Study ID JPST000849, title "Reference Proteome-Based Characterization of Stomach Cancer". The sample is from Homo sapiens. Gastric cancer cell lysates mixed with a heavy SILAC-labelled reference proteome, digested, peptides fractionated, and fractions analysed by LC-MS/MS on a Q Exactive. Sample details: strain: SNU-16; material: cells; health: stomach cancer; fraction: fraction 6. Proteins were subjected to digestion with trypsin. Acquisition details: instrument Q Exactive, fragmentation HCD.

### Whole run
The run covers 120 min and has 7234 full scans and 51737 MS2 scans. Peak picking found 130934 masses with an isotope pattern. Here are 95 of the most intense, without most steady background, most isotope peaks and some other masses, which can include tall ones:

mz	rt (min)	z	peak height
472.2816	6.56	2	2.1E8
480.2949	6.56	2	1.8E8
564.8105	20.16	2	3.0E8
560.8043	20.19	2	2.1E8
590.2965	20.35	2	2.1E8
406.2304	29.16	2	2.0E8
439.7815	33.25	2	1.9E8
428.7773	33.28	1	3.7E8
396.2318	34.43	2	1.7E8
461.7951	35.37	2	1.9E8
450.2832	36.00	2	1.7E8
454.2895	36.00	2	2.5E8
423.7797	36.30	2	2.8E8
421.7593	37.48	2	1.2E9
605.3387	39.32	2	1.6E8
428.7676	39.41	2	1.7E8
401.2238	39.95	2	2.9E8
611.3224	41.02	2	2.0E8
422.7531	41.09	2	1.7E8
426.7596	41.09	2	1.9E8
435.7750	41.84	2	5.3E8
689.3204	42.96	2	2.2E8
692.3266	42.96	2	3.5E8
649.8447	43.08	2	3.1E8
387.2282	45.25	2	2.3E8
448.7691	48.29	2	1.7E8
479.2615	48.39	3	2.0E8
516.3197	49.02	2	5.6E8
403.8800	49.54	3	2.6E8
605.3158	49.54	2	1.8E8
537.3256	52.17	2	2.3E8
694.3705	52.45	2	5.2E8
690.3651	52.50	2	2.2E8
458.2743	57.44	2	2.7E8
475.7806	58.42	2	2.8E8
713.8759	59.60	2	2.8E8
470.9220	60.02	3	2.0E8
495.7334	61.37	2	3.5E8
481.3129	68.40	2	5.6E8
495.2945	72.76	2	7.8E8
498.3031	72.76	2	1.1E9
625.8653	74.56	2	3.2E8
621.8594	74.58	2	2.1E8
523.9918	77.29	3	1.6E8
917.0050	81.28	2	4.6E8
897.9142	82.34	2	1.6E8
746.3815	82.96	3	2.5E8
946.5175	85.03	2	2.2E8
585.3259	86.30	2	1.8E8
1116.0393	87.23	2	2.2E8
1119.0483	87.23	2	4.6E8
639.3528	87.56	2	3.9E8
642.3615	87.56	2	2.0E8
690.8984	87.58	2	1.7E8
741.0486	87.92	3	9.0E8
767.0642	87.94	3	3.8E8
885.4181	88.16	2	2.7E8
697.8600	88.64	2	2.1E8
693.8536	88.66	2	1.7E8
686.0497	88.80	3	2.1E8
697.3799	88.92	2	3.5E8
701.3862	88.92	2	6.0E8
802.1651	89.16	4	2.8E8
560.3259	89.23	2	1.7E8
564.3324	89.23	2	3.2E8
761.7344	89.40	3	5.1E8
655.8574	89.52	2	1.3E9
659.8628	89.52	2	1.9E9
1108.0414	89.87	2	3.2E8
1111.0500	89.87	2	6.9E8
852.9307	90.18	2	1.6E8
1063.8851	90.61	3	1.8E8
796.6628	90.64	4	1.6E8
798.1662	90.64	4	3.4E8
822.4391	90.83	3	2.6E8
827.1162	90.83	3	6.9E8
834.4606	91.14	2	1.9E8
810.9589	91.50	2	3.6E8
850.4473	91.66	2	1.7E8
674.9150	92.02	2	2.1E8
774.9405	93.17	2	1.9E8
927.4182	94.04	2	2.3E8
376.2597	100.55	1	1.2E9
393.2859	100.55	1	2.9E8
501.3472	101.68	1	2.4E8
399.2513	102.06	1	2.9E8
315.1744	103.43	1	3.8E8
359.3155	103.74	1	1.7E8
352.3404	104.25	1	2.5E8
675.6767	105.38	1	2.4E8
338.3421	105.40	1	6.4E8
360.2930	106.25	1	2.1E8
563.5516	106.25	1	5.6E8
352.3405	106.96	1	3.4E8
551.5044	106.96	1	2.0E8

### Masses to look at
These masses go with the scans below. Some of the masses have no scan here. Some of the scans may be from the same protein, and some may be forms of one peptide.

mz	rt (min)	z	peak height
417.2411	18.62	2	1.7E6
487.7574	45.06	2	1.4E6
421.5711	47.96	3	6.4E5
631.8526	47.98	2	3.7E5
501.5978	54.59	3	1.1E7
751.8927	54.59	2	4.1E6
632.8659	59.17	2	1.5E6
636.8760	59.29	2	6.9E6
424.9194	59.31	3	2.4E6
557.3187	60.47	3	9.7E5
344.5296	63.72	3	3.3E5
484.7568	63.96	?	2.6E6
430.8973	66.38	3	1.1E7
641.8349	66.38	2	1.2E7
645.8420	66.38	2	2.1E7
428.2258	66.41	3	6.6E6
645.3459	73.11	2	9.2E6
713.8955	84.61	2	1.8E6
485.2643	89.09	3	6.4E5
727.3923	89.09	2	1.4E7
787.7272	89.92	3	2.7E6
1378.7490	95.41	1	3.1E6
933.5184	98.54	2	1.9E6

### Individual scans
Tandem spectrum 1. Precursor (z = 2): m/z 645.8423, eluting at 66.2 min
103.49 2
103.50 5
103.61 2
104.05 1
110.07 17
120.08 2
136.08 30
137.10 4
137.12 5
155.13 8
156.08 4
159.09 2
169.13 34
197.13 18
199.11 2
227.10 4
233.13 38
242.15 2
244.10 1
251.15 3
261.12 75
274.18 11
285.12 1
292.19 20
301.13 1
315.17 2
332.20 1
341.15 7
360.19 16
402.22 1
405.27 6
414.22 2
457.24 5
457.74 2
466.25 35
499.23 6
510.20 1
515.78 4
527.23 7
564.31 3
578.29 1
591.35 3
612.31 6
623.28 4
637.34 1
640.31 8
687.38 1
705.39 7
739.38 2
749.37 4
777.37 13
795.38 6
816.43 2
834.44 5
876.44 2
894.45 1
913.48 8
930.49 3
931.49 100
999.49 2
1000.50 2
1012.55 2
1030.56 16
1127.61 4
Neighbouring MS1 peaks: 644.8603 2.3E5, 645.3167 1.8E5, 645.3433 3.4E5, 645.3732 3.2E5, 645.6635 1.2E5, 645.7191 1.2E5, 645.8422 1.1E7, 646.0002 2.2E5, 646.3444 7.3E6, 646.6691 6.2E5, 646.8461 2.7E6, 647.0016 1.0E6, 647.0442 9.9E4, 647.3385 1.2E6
Best hit: YPVPENWLHK[Label:13C(6)15N(2)] (99%)
Labelled peaks: H immonium = 110.07 | Y immonium = 136.08 | y1-H2O = 137.12 | y1 = 155.13 | W immonium = 159.09 | PV-CO internal = 169.13 | PV internal = 197.13 | PE-CO internal = 199.11 | PE internal = 227.10 | a2 = 233.13 | LH internal = 251.15 | b2 = 261.12 | y2-H2O = 274.18 | y2 = 292.19 | NW internal = 301.13 | a3 = 332.20 | PEN internal = 341.15 | b3 = 360.19 | y3 = 405.27 | NWL internal = 414.22 | b4 = 457.24 | y7-NH3^2+ = 457.74 | y7^2+ = 466.25 | y8^2+ = 515.78 | PENW internal = 527.23 | y9^2+ = 564.31 | y4 = 591.35 | PENWL internal = 640.31 | y5 = 705.39 | PENWLH internal = 777.37 | y6-H2O = 816.43 | y6 = 834.44 | y7-H2O = 913.48 | y7 = 931.49 | b8 = 999.49 | y8-H2O = 1012.55 | y8 = 1030.56 | y9 = 1127.61

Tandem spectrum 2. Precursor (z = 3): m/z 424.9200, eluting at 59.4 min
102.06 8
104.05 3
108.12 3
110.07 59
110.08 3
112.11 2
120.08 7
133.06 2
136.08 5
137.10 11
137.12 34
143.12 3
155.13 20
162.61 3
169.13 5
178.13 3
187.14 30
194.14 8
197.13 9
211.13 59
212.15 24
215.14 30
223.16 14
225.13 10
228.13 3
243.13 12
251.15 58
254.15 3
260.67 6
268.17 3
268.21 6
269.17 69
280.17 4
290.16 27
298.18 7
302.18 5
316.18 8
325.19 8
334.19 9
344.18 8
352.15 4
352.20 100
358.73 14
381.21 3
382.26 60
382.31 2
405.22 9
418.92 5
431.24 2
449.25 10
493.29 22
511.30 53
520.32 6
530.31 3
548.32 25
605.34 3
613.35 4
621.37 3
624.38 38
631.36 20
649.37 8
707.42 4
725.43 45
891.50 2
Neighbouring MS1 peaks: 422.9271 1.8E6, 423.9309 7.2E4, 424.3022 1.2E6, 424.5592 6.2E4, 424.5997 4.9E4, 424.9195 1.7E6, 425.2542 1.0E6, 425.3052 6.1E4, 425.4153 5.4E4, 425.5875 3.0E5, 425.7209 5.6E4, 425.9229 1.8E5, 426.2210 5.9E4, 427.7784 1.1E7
Best hit: HLTPVTLELGGK[Label:13C(6)15N(2)] (99%)
Labelled peaks: E immonium = 102.06 | H immonium = 110.07 | y1-H2O = 137.12 | y1 = 155.13 | PV-CO internal = 169.13 | LT-CO internal = 187.14 | y2-H2O = 194.14 | PV internal = 197.13 | y2 = 212.15 | LT internal = 215.14 | a2 = 223.16 | b4^2+ = 225.13 | LGG internal = 228.13 | LE internal = 243.13 | b2 = 251.15 | y3 = 269.17 | TPV-H2O internal = 280.17 | TPV internal = 298.18 | b6-H2O^2+ = 316.18 | b6^2+ = 325.19 | b3-H2O = 334.19 | TLE internal = 344.18 | b3 = 352.20 | y4 = 382.26 | parent-H2O^3+ = 418.92 | b4-H2O = 431.24 | b4 = 449.25 | y5-H2O = 493.29 | y5 = 511.30 | a5 = 520.32 | b5-H2O = 530.31 | b5 = 548.32 | a6 = 621.37 | y6 = 624.38 | b6-H2O = 631.36 | b6 = 649.37 | y7-H2O = 707.42 | y7 = 725.43 | b8 = 891.50

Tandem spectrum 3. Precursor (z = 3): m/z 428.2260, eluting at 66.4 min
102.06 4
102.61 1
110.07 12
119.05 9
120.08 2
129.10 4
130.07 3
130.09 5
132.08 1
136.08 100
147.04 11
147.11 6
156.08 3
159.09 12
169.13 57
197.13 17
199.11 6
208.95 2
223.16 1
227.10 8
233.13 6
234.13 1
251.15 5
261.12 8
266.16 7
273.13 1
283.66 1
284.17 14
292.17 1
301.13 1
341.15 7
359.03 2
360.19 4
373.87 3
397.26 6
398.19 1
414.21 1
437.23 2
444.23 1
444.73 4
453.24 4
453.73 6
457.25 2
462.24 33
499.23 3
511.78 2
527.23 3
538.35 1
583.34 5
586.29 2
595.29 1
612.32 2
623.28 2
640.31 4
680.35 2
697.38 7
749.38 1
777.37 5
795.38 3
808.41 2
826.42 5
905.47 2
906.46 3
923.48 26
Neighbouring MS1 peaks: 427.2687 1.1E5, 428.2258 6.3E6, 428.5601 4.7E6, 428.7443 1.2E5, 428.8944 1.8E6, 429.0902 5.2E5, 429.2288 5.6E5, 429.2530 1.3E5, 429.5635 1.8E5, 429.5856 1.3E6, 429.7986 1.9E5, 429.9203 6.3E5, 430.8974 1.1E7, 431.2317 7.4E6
Against scan 1, this peptide measures about 8.01 Da lighter. Recurring here: that scan's b2, b3 and b4. Shifted by that mass: scan 1's y1 to 147.11, y2 to 284.17, y3 to 397.26, y4 to 583.34, y5 to 697.38.
Best hit: YPVPENWLHK (99%)
Labelled peaks: E immonium = 102.06 | H immonium = 110.07 | y1-H2O = 129.10 | y1-NH3 = 130.09 | Y immonium = 136.08 | y1 = 147.11 | W immonium = 159.09 | PV-CO internal = 169.13 | PV internal = 197.13 | PE-CO internal = 199.11 | LH-CO internal = 223.16 | PE internal = 227.10 | a2 = 233.13 | LH internal = 251.15 | b2 = 261.12 | y2-H2O = 266.16 | NW-CO internal = 273.13 | y4-NH3^2+ = 283.66 | y2 = 284.17 | y4^2+ = 292.17 | NW internal = 301.13 | PEN internal = 341.15 | b3 = 360.19 | y9^3+ = 373.87 | y3 = 397.26 | NWL internal = 414.21 | WLH internal = 437.23 | y7-H2O^2+ = 453.24 | y7-NH3^2+ = 453.73 | b4 = 457.25 | y7^2+ = 462.24 | y8^2+ = 511.78 | PENW internal = 527.23 | y4 = 583.34 | b5 = 586.29 | PENWL internal = 640.31 | y5-NH3 = 680.35 | y5 = 697.38 | PENWLH internal = 777.37 | y6-H2O = 808.41 | y6 = 826.42 | y7-H2O = 905.47 | y7-NH3 = 906.46 | y7 = 923.48

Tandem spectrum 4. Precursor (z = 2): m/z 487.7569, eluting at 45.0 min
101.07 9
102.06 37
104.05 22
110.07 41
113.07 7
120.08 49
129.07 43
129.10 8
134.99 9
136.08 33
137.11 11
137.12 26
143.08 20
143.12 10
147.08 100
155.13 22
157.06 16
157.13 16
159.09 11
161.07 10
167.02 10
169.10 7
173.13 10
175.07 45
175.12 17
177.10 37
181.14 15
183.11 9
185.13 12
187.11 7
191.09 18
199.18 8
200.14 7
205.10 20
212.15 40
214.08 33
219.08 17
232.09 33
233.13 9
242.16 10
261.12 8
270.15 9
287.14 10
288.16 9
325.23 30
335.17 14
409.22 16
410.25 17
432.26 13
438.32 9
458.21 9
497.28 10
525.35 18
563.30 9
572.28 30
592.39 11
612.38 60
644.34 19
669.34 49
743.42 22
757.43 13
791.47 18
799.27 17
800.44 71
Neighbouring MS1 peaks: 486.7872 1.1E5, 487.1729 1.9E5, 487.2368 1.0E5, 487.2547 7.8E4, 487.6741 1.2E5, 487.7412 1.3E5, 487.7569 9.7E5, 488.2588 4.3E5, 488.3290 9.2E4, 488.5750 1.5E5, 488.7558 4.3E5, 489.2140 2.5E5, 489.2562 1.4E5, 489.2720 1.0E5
Best hit: SSGMSSLLGK[Label:13C(6)15N(2)] (99%)
Labelled peaks: M immonium = 104.05 | y1-H2O = 137.12 | a2 = 147.08 | y1 = 155.13 | b2-H2O = 157.06 | b2 = 175.07 | y2 = 212.15 | b3-H2O = 214.08 | b3 = 232.09 | SSL-H2O internal = 270.15 | SSL internal = 288.16 | y3 = 325.23 | y4 = 438.32 | y5 = 525.35 | y6 = 612.38 | y7 = 743.42 | y8 = 800.44

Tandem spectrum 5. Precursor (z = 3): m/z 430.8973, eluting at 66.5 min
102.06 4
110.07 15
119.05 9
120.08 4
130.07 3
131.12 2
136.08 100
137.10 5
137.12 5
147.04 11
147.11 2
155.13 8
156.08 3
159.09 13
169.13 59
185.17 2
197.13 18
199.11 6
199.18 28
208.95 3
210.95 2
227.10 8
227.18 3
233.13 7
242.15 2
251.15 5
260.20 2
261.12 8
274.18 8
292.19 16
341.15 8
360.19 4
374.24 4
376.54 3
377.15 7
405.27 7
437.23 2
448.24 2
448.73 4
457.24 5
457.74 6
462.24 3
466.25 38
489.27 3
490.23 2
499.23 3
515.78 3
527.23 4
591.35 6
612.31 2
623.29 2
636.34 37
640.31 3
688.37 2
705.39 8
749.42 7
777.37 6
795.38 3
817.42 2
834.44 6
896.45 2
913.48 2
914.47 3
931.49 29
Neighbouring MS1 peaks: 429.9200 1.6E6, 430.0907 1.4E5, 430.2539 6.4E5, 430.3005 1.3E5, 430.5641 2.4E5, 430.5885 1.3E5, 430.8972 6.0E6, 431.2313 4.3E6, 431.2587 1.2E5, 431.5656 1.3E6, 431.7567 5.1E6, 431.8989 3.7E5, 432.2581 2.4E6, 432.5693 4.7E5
The same neutral mass as scan 1, in a different charge state and at about the same time. Recurring here: scan 1's y2, y3, y4, y5, y6, y7, y7^2+ and y8^2+.
Best hit: YPVPENWLHK[Label:13C(6)15N(2)] (99%)
Labelled peaks: E immonium = 102.06 | H immonium = 110.07 | Y immonium = 136.08 | y1-H2O = 137.12 | y1 = 155.13 | W immonium = 159.09 | PV-CO internal = 169.13 | PV internal = 197.13 | PE-CO internal = 199.11 | PE internal = 227.10 | a2 = 233.13 | LH internal = 251.15 | b2 = 261.12 | y2-H2O = 274.18 | y2 = 292.19 | PEN internal = 341.15 | b3 = 360.19 | y9^3+ = 376.54 | y3 = 405.27 | WLH internal = 437.23 | b4 = 457.24 | y7-NH3^2+ = 457.74 | y7^2+ = 466.25 | y8^2+ = 515.78 | PENW internal = 527.23 | y4 = 591.35 | PENWL internal = 640.31 | y5-NH3 = 688.37 | y5 = 705.39 | PENWLH internal = 777.37 | y6 = 834.44 | y7-H2O = 913.48 | y7-NH3 = 914.47 | y7 = 931.49

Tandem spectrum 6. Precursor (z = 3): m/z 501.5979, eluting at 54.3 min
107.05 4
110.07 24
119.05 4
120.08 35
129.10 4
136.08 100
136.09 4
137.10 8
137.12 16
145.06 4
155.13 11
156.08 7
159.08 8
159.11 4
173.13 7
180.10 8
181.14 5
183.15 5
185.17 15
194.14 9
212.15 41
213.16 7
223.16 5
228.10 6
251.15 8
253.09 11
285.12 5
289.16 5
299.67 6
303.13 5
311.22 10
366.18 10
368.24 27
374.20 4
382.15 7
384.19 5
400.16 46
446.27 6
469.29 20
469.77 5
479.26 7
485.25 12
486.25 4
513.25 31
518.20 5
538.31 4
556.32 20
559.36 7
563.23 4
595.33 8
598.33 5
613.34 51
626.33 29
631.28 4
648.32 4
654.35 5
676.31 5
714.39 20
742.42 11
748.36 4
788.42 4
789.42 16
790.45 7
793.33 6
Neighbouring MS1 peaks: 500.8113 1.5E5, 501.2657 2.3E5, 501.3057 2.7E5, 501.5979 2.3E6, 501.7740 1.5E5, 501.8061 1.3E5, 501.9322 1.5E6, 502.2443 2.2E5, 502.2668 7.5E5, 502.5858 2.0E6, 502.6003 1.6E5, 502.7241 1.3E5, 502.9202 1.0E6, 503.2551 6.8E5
Best hit: FDHILYTGSTGVGK[Label:13C(6)15N(2)] (99%)
Labelled peaks: H immonium = 110.07 | F immonium = 120.08 | Y immonium = 136.08 | y1-H2O = 137.12 | GS internal = 145.06 | y1 = 155.13 | TG internal = 159.08 | y2-H2O = 194.14 | y2 = 212.15 | HI-CO internal = 223.16 | HI internal = 251.15 | DH internal = 253.09 | GSTG internal = 303.13 | y3 = 311.22 | DHI internal = 366.18 | y4 = 368.24 | b3-H2O = 382.15 | b3 = 400.16 | y5 = 469.29 | DHIL internal = 479.26 | a4 = 485.25 | b4 = 513.25 | y6-H2O = 538.31 | y6 = 556.32 | y7-H2O = 595.33 | a5 = 598.33 | y7 = 613.34 | b5 = 626.33 | y8 = 714.39

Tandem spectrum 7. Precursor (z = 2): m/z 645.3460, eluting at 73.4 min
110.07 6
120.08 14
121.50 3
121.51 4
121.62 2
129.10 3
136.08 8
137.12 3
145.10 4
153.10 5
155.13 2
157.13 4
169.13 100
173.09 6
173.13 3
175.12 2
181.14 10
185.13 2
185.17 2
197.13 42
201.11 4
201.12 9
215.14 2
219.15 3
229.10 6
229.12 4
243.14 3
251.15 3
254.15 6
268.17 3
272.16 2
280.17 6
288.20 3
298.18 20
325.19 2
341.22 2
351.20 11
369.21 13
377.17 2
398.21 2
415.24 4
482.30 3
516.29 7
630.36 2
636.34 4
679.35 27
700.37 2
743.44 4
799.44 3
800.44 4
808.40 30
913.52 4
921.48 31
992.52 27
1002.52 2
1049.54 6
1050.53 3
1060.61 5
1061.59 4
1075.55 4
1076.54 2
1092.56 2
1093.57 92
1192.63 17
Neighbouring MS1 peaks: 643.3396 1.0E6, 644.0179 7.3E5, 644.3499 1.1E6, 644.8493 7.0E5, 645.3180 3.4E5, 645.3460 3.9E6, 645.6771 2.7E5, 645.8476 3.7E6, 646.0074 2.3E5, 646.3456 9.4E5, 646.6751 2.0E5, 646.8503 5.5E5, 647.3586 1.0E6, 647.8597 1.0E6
Best hit: ISPALEDFVYK[Label:13C(6)15N(2)] (99%)
Labelled peaks: F immonium = 120.08 | Y immonium = 136.08 | y1-H2O = 137.12 | y1 = 155.13 | a2 = 173.13 | b2 = 201.12 | b3-H2O = 280.17 | b3 = 298.18 | a4 = 341.22 | b4-H2O = 351.20 | b4 = 369.21 | b5 = 482.30 | parent-H2O^2+ = 636.34 | y5 = 679.35 | y6 = 808.40 | y7 = 921.48 | y8 = 992.52

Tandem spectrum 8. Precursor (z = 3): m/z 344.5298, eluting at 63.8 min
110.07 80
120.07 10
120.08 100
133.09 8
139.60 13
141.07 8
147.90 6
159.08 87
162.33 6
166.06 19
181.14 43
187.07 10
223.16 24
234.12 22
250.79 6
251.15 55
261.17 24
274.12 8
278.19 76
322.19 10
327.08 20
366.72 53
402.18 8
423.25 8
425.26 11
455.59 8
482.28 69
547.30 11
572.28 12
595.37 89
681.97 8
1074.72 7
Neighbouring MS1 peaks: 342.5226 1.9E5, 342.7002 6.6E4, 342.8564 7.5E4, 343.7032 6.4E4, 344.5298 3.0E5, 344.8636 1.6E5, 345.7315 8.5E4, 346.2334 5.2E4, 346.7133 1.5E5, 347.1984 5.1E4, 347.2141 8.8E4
Best hit: DALHLGFPR[Label:13C(6)] (99%)
Labelled peaks: H immonium = 110.07 | F immonium = 120.08 | y2^2+ = 139.60 | a2 = 159.08 | y1 = 181.14 | b2 = 187.07 | LH-CO internal = 223.16 | LH internal = 251.15 | y2-NH3 = 261.17 | y2 = 278.19 | ALH internal = 322.19 | y6^2+ = 366.72 | y7^2+ = 423.25 | y3 = 425.26 | y4 = 482.28 | y5 = 595.37

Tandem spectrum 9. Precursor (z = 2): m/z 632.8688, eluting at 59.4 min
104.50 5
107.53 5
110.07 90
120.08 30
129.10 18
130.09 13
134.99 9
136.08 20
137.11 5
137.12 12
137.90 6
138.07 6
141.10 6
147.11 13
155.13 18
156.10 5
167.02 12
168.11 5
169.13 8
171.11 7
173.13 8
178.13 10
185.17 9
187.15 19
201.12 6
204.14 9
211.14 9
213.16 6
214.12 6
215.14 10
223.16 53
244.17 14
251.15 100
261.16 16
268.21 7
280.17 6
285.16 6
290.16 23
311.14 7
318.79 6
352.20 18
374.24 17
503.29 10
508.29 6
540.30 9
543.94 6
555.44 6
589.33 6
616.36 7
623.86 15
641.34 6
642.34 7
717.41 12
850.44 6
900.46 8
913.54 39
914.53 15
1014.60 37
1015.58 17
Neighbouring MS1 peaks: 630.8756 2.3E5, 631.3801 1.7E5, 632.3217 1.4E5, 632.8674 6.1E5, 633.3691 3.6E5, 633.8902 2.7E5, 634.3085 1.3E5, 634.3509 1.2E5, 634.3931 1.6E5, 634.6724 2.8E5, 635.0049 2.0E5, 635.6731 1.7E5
Relative to scan 2, this peptide measures about 8.02 Da lighter. Recurring here: scan 2's b2 and b3. Moved by the same mass: scan 2's y1 to 147.11, y2 to 204.14, y3 to 261.16, y4 to 374.24, y5 to 503.29.
Best hit: HLTPVTLELGGK (99%)
Labelled peaks: H immonium = 110.07 | y1-H2O = 129.10 | y1-NH3 = 130.09 | y1 = 147.11 | LG internal = 171.11 | VT-CO internal = 173.13 | LT-CO internal = 187.15 | VT internal = 201.12 | y2 = 204.14 | LT internal = 215.14 | a2 = 223.16 | b2 = 251.15 | y3 = 261.16 | b3 = 352.20 | y4 = 374.24 | y5 = 503.29 | y9 = 913.54 | y10 = 1014.60

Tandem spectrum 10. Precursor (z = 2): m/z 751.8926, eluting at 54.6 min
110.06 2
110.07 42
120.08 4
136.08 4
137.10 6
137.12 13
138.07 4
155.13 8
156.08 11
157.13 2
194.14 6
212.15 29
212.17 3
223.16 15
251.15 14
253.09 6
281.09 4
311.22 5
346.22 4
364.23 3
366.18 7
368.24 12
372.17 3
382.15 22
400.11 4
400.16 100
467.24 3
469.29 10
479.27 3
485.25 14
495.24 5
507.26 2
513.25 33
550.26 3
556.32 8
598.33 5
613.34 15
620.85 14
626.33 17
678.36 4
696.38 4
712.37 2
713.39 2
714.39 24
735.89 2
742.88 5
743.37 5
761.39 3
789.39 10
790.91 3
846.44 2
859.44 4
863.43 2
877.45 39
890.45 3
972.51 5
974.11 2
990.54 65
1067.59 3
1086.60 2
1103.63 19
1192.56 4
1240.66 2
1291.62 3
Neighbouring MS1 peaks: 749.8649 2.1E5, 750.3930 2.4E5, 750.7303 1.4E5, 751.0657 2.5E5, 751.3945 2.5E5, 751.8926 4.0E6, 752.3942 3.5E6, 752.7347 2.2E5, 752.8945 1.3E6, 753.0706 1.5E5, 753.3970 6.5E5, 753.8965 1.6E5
Same neutral mass as scan 6, in a different charge state and at about the same time. The peaks in common include scan 6's y1, y2, y3, y4, y5, y6, y7 and y8.
Best hit: FDHILYTGSTGVGK[Label:13C(6)15N(2)] (99%)
Labelled peaks: H immonium = 110.07 | F immonium = 120.08 | Y immonium = 136.08 | y1-H2O = 137.12 | y1 = 155.13 | y2-H2O = 194.14 | y2 = 212.15 | HI-CO internal = 223.16 | HI internal = 251.15 | DH internal = 253.09 | y3 = 311.22 | HIL internal = 364.23 | DHI internal = 366.18 | y4 = 368.24 | a3 = 372.17 | b3-H2O = 382.15 | b3 = 400.16 | y5 = 469.29 | a4 = 485.25 | b4-H2O = 495.24 | b4 = 513.25 | y6 = 556.32 | y7 = 613.34 | y12^2+ = 620.85 | b5 = 626.33 | y13^2+ = 678.36 | y8-H2O = 696.38 | y8 = 714.39 | parent-H2O^2+ = 742.88 | parent-NH3^2+ = 743.37 | b6 = 789.39 | y9-H2O = 859.44 | y9 = 877.45 | b7 = 890.45 | y10 = 990.54 | y11-NH3 = 1086.60 | y11 = 1103.63 | b11 = 1192.56 | y12 = 1240.66 | b12 = 1291.62

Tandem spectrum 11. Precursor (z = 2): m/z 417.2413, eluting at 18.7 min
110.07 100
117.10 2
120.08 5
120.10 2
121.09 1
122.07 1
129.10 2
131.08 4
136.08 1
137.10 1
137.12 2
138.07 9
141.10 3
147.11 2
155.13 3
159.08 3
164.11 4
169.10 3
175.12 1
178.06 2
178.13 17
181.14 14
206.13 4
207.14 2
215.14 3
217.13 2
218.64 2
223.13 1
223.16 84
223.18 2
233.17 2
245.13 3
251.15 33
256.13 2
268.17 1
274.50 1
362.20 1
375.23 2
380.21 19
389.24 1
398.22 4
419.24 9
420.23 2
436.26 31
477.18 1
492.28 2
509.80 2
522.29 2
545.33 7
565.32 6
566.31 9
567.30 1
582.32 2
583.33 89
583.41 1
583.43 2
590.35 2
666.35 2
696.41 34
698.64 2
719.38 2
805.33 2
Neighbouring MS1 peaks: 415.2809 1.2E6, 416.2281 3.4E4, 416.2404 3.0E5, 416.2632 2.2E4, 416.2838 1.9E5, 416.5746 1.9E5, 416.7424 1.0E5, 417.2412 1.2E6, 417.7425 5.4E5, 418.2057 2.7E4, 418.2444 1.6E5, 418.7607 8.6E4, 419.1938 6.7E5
Best hit: HIFPASR[Label:13C(6)] (98%)
Labelled peaks: H immonium = 110.07 | F immonium = 120.08 | AS-CO internal = 131.08 | PA-CO internal = 141.10 | AS internal = 159.08 | y1-NH3 = 164.11 | PA internal = 169.10 | y1 = 181.14 | FP-CO internal = 217.13 | y4^2+ = 218.64 | a2 = 223.16 | FP internal = 245.13 | b2 = 251.15 | PAS internal = 256.13 | y2 = 268.17 | b3-H2O = 380.21 | b3 = 398.22 | y4-NH3 = 419.24 | y4 = 436.26 | y5-H2O = 565.32 | b5 = 566.31 | y5 = 583.33 | y6 = 696.41

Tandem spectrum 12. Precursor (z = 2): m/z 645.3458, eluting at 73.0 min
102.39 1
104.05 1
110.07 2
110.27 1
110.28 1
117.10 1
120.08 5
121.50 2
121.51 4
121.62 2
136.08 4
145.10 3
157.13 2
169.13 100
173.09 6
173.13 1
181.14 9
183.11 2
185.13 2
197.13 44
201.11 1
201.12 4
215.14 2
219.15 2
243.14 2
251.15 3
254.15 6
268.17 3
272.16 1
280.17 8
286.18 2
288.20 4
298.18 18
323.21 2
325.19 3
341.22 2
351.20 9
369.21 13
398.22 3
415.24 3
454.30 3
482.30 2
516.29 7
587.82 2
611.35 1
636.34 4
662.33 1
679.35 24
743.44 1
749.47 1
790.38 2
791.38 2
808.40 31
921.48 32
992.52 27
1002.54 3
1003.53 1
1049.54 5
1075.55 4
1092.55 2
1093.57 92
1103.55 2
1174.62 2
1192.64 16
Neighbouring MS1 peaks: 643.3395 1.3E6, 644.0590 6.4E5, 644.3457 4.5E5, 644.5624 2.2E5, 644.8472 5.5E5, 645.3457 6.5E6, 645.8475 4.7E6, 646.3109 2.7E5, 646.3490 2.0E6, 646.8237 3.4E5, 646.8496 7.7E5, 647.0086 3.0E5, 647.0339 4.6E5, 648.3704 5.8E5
The same precursor as scan 7 and at about the same time. The peaks in common include that scan's b2, b3, b4, b5, y5, y6, y7 and y8.
Best hit: ISPALEDFVYK[Label:13C(6)15N(2)] (90%)
Labelled peaks: F immonium = 120.08 | Y immonium = 136.08 | a2 = 173.13 | b2-H2O = 183.11 | b2 = 201.12 | b3-H2O = 280.17 | b3 = 298.18 | a4 = 341.22 | b4-H2O = 351.20 | b4 = 369.21 | a5 = 454.30 | b5 = 482.30 | b6 = 611.35 | parent-H2O^2+ = 636.34 | y5-NH3 = 662.33 | y5 = 679.35 | y6-H2O = 790.38 | y6-NH3 = 791.38 | y6 = 808.40 | y7 = 921.48 | y8 = 992.52

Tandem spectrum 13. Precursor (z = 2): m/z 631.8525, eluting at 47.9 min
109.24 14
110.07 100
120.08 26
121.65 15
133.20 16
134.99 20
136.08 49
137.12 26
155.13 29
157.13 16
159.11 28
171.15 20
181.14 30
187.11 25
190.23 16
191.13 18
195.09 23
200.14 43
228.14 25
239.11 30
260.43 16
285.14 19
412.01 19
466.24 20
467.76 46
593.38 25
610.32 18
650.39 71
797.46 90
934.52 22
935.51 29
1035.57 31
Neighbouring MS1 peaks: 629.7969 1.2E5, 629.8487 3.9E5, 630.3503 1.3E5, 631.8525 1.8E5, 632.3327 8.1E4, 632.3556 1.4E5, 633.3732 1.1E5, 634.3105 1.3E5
Best hit: NITHFGPTTLR[Label:13C(6)] (99%)
Labelled peaks: H immonium = 110.07 | F immonium = 120.08 | y1 = 181.14 | a2 = 200.14 | b2 = 228.14 | TH internal = 239.11 | HF internal = 285.14 | b4 = 466.24 | y8^2+ = 467.76 | y5 = 593.38 | y6 = 650.39 | y7 = 797.46 | y8 = 934.52 | y9 = 1035.57

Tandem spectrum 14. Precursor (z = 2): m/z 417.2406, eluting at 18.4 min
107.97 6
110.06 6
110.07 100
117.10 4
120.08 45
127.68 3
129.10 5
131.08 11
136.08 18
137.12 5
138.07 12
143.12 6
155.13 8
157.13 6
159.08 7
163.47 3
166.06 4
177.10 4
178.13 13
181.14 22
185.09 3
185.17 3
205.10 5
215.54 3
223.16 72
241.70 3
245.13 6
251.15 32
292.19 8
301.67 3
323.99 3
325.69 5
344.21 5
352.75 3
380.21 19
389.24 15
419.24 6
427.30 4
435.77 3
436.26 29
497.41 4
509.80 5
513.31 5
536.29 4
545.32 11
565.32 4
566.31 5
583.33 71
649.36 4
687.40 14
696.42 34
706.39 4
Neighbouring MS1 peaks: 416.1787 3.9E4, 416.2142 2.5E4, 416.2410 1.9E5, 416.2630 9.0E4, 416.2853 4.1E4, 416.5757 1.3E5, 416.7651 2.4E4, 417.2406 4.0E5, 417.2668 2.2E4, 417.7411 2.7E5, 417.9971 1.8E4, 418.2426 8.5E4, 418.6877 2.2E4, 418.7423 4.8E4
Same precursor as scan 11 and at about the same time. Recurring here: that scan's b2, b5, y1, y4, y5 and y6.
Best hit: HIFPASR[Label:13C(6)] (99%)
Labelled peaks: H immonium = 110.07 | F immonium = 120.08 | AS-CO internal = 131.08 | AS internal = 159.08 | y1 = 181.14 | a2 = 223.16 | FP internal = 245.13 | b2 = 251.15 | b3-H2O = 380.21 | y4-NH3 = 419.24 | y4 = 436.26 | y5-H2O = 565.32 | b5 = 566.31 | y5 = 583.33 | y6 = 696.42

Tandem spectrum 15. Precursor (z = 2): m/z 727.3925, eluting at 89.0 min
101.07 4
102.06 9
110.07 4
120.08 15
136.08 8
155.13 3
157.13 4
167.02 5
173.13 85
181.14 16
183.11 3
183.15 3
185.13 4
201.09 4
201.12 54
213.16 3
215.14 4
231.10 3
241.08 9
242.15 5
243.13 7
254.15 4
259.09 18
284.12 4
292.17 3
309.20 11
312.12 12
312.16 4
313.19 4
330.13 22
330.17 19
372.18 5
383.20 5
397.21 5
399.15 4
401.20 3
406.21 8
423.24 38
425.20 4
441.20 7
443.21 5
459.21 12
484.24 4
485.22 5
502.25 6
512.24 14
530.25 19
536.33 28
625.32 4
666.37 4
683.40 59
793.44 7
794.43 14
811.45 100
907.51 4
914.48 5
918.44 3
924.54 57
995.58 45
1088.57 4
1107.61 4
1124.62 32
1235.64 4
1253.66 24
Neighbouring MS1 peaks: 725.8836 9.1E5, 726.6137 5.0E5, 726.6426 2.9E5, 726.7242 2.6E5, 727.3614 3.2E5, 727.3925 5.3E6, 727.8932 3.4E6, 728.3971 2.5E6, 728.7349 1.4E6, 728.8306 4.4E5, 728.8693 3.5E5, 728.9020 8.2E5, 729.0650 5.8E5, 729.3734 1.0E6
Best hit: SLEEAIQFINQR[Label:13C(6)] (99%)
Labelled peaks: Q immonium = 101.07 | E immonium = 102.06 | F immonium = 120.08 | AI-CO internal = 157.13 | a2 = 173.13 | y1 = 181.14 | b2-H2O = 183.11 | AI internal = 185.13 | EA internal = 201.09 | b2 = 201.12 | LE-CO internal = 215.14 | EE-CO internal = 231.10 | EE-H2O internal = 241.08 | IQ internal = 242.15 | LE internal = 243.13 | EE internal = 259.09 | y2-NH3 = 292.17 | y2 = 309.20 | EEA-H2O internal = 312.12 | b3-H2O = 312.16 | AIQ internal = 313.19 | EEA internal = 330.13 | b3 = 330.17 | LEE internal = 372.18 | y3-NH3 = 406.21 | y3 = 423.24 | b4-H2O = 441.20 | LEEA internal = 443.21 | b4 = 459.21 | a5 = 502.25 | b5-H2O = 512.24 | b5 = 530.25 | y4 = 536.33 | b6-H2O = 625.32 | y5-NH3 = 666.37 | y5 = 683.40 | y6-NH3 = 794.43 | y6 = 811.45 | y7-NH3 = 907.51 | y7 = 924.54 | y8 = 995.58 | y9 = 1124.62 | y10-H2O = 1235.64 | y10 = 1253.66

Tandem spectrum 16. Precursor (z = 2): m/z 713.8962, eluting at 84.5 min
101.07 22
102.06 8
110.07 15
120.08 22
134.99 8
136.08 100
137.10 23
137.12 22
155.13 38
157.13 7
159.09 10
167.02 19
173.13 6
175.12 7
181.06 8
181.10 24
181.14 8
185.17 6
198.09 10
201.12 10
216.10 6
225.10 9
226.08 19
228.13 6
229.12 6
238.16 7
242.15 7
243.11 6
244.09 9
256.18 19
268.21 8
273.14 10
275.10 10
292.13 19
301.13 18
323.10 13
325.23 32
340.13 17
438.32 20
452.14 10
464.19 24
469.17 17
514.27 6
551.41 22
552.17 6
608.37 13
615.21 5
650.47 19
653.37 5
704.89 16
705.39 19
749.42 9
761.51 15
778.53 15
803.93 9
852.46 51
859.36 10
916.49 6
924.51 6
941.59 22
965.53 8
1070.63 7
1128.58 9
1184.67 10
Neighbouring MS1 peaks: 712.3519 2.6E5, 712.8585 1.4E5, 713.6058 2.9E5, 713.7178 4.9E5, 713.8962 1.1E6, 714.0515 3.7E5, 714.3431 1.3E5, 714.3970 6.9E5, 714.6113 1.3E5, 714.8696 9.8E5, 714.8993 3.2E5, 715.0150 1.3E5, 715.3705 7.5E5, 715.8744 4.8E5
Best hit: QNNEYQVLLGIK[Label:13C(6)15N(2)] (99%)
Labelled peaks: a1 = 101.07 | E immonium = 102.06 | Y immonium = 136.08 | y1-H2O = 137.12 | y1 = 155.13 | NE-CO internal = 216.10 | b2-H2O = 225.10 | b2-NH3 = 226.08 | QV internal = 228.13 | b2 = 243.11 | NE internal = 244.09 | y2 = 268.21 | YQ internal = 292.13 | y3 = 325.23 | b3-NH3 = 340.13 | y4 = 438.32 | b4-NH3 = 469.17 | y5 = 551.41 | y6 = 650.47 | parent-H2O^2+ = 704.89 | parent-NH3^2+ = 705.39 | y7-NH3 = 761.51 | y7 = 778.53 | b7-NH3 = 859.36 | y8 = 941.59 | y9 = 1070.63 | y10 = 1184.67

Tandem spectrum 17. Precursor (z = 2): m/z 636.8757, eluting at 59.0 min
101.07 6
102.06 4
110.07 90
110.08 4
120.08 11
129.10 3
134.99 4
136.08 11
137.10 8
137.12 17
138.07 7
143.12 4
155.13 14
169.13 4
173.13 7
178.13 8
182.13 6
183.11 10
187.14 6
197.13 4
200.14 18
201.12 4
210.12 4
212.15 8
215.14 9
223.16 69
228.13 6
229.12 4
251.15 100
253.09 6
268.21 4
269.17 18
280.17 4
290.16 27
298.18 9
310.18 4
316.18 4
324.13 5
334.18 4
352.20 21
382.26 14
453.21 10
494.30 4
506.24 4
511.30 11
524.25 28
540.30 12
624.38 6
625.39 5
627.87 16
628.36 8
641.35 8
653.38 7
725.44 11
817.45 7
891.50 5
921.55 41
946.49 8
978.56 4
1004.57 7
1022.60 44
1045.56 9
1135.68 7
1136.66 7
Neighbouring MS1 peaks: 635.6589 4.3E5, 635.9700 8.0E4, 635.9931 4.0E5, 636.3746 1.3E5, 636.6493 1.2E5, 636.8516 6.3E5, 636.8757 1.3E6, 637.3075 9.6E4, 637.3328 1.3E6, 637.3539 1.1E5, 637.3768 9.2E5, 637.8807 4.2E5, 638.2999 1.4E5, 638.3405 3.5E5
Same neutral mass as scan 2, in a different charge state and at about the same time. Recurring here: that scan's b8, y1, y2, y3, y4, y5, y6 and y7.
Best hit: HLTPVTLELGGK[Label:13C(6)15N(2)] (99%)
Labelled peaks: E immonium = 102.06 | H immonium = 110.07 | y1-H2O = 137.12 | y1 = 155.13 | PV-CO internal = 169.13 | VT-CO internal = 173.13 | VT-H2O internal = 183.11 | LT-CO internal = 187.14 | PV internal = 197.13 | VT internal = 201.12 | y2 = 212.15 | LT internal = 215.14 | a2 = 223.16 | LGG internal = 228.13 | b2 = 251.15 | y3 = 269.17 | TPV-H2O internal = 280.17 | TPV internal = 298.18 | b3-H2O = 334.18 | b3 = 352.20 | y4 = 382.26 | y5 = 511.30 | PVTLE internal = 540.30 | y6 = 624.38 | parent-H2O^2+ = 627.87 | parent-NH3^2+ = 628.36 | y7 = 725.44 | b8 = 891.50 | y9 = 921.55 | b9 = 1004.57 | y10 = 1022.60 | y11 = 1135.68

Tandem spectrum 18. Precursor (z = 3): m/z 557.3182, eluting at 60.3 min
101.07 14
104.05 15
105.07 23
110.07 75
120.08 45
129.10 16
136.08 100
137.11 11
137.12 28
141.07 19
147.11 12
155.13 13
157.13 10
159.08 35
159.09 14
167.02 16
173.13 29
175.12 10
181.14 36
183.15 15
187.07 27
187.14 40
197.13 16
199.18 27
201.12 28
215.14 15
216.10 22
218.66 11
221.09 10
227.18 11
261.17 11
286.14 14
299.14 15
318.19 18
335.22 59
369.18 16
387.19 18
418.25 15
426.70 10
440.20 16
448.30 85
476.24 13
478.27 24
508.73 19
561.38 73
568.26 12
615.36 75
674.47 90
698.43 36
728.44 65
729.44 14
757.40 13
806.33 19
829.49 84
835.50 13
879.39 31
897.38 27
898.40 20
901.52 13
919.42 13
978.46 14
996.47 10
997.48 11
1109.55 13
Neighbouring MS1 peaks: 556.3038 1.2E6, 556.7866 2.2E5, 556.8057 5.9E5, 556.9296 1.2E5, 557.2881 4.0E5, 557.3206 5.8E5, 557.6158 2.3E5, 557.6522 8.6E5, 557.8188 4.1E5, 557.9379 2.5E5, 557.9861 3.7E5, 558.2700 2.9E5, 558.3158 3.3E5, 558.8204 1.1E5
Best hit: TALHGESNSVLIIGPR[Label:13C(6)] (90%)
Labelled peaks: H immonium = 110.07 | y1 = 181.14 | y2-NH3 = 261.17 | y3-NH3 = 318.19 | y3 = 335.22 | b9-H2O^2+ = 440.20 | y4 = 448.30 | y5 = 561.38 | y12-H2O^2+ = 615.36 | y6 = 674.47 | b9-H2O = 879.39 | b10-H2O = 978.46 | b10 = 996.47 | b10 M+1 = 997.48 | b11 = 1109.55

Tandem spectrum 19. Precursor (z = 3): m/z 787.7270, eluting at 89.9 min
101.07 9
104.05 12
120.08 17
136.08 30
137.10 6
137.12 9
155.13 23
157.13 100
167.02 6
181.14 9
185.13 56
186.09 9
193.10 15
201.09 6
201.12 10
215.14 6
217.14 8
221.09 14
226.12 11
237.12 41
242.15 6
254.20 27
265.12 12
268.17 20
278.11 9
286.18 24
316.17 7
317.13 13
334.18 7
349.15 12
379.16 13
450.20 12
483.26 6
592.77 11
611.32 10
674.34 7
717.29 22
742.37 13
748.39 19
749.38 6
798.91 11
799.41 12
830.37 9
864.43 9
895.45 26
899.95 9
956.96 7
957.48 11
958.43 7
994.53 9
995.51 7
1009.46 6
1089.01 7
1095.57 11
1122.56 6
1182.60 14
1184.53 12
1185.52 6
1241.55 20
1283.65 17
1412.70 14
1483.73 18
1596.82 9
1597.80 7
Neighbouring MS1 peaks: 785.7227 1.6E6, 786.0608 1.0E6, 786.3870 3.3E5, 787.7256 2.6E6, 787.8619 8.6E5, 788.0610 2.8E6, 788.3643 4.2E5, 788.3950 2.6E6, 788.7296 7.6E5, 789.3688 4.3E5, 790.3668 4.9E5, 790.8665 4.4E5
Best hit: AITYNAMLAETSTVFHQNDVK[Label:13C(6)15N(2)] (99%)
Labelled peaks: Q immonium = 101.07 | M immonium = 104.05 | F immonium = 120.08 | Y immonium = 136.08 | y1-H2O = 137.12 | y1 = 155.13 | a2 = 157.13 | b2 = 185.13 | NA internal = 186.09 | AE internal = 201.09 | TV internal = 201.12 | IT internal = 215.14 | TY-CO internal = 237.12 | y2 = 254.20 | TY internal = 265.12 | b3-H2O = 268.17 | YN internal = 278.11 | b3 = 286.18 | AML internal = 316.17 | NAM internal = 317.13 | YNA internal = 349.15 | TYN internal = 379.16 | TYNA internal = 450.20 | y4 = 483.26 | y5 = 611.32 | y13^2+ = 742.37 | y6 = 748.39 | y14^2+ = 798.91 | y14^2+ M+1 = 799.41 | y15^2+ = 864.43 | y7 = 895.45 | y16^2+ = 899.95 | y8 = 994.53 | y9 = 1095.57 | y10 = 1182.60 | y11 = 1283.65 | y12 = 1412.70 | y13 = 1483.73 | y14 = 1596.82

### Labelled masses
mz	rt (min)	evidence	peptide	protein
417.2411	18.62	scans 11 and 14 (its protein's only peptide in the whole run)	HIFPASR[Label:13C(6)]	FAM50A (or a close relative) (rests on one peptide)
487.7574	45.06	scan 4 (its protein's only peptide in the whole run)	SSGMSSLLGK[Label:13C(6)15N(2)]	CFDP1 (rests on one peptide)
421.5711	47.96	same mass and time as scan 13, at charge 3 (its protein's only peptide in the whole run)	NITHFGPTTLR[Label:13C(6)]	THUMPD3 (rests on one peptide)
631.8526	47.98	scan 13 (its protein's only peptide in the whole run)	NITHFGPTTLR[Label:13C(6)]	THUMPD3 (rests on one peptide)
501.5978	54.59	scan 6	FDHILYTGSTGVGK[Label:13C(6)15N(2)]	ALDH3A1
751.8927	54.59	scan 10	FDHILYTGSTGVGK[Label:13C(6)15N(2)]	ALDH3A1
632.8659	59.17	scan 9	HLTPVTLELGGK	ALDH3A1 (or a close relative)
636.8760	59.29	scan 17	HLTPVTLELGGK[Label:13C(6)15N(2)]	ALDH3A1 (or a close relative)
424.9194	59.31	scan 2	HLTPVTLELGGK[Label:13C(6)15N(2)]	ALDH3A1 (or a close relative)
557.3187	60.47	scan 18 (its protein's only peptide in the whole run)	TALHGESNSVLIIGPR[Label:13C(6)]	ORC4 (rests on one peptide)
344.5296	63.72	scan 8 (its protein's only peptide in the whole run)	DALHLGFPR[Label:13C(6)]	ZFP36L2 (rests on one peptide)
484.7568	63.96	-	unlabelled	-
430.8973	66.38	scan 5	YPVPENWLHK[Label:13C(6)15N(2)]	FEN1
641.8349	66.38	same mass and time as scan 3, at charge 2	YPVPENWLHK	FEN1
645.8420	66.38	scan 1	YPVPENWLHK[Label:13C(6)15N(2)]	FEN1
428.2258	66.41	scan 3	YPVPENWLHK	FEN1
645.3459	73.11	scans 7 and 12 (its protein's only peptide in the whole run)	ISPALEDFVYK[Label:13C(6)15N(2)]	NALCN (rests on one peptide)
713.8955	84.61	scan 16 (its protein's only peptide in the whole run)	QNNEYQVLLGIK[Label:13C(6)15N(2)]	KRT23 (or a close relative), a contaminant (rests on one peptide)
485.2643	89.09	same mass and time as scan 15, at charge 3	SLEEAIQFINQR[Label:13C(6)]	ALDH3A1
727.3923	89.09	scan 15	SLEEAIQFINQR[Label:13C(6)]	ALDH3A1
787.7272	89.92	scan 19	AITYNAMLAETSTVFHQNDVK[Label:13C(6)15N(2)]	TMEM70
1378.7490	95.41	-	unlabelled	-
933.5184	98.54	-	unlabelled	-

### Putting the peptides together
- Scans 2, 6, 9, 10, 15 and 17: 3 peptides of Aldehyde dehydrogenase, dimeric NADP-preferring (ALDH3A1, P30838). These scans cover residues 181-194, 203-214 and 347-358 of its 453 residues. 1 of the peptides could also come from a close relative.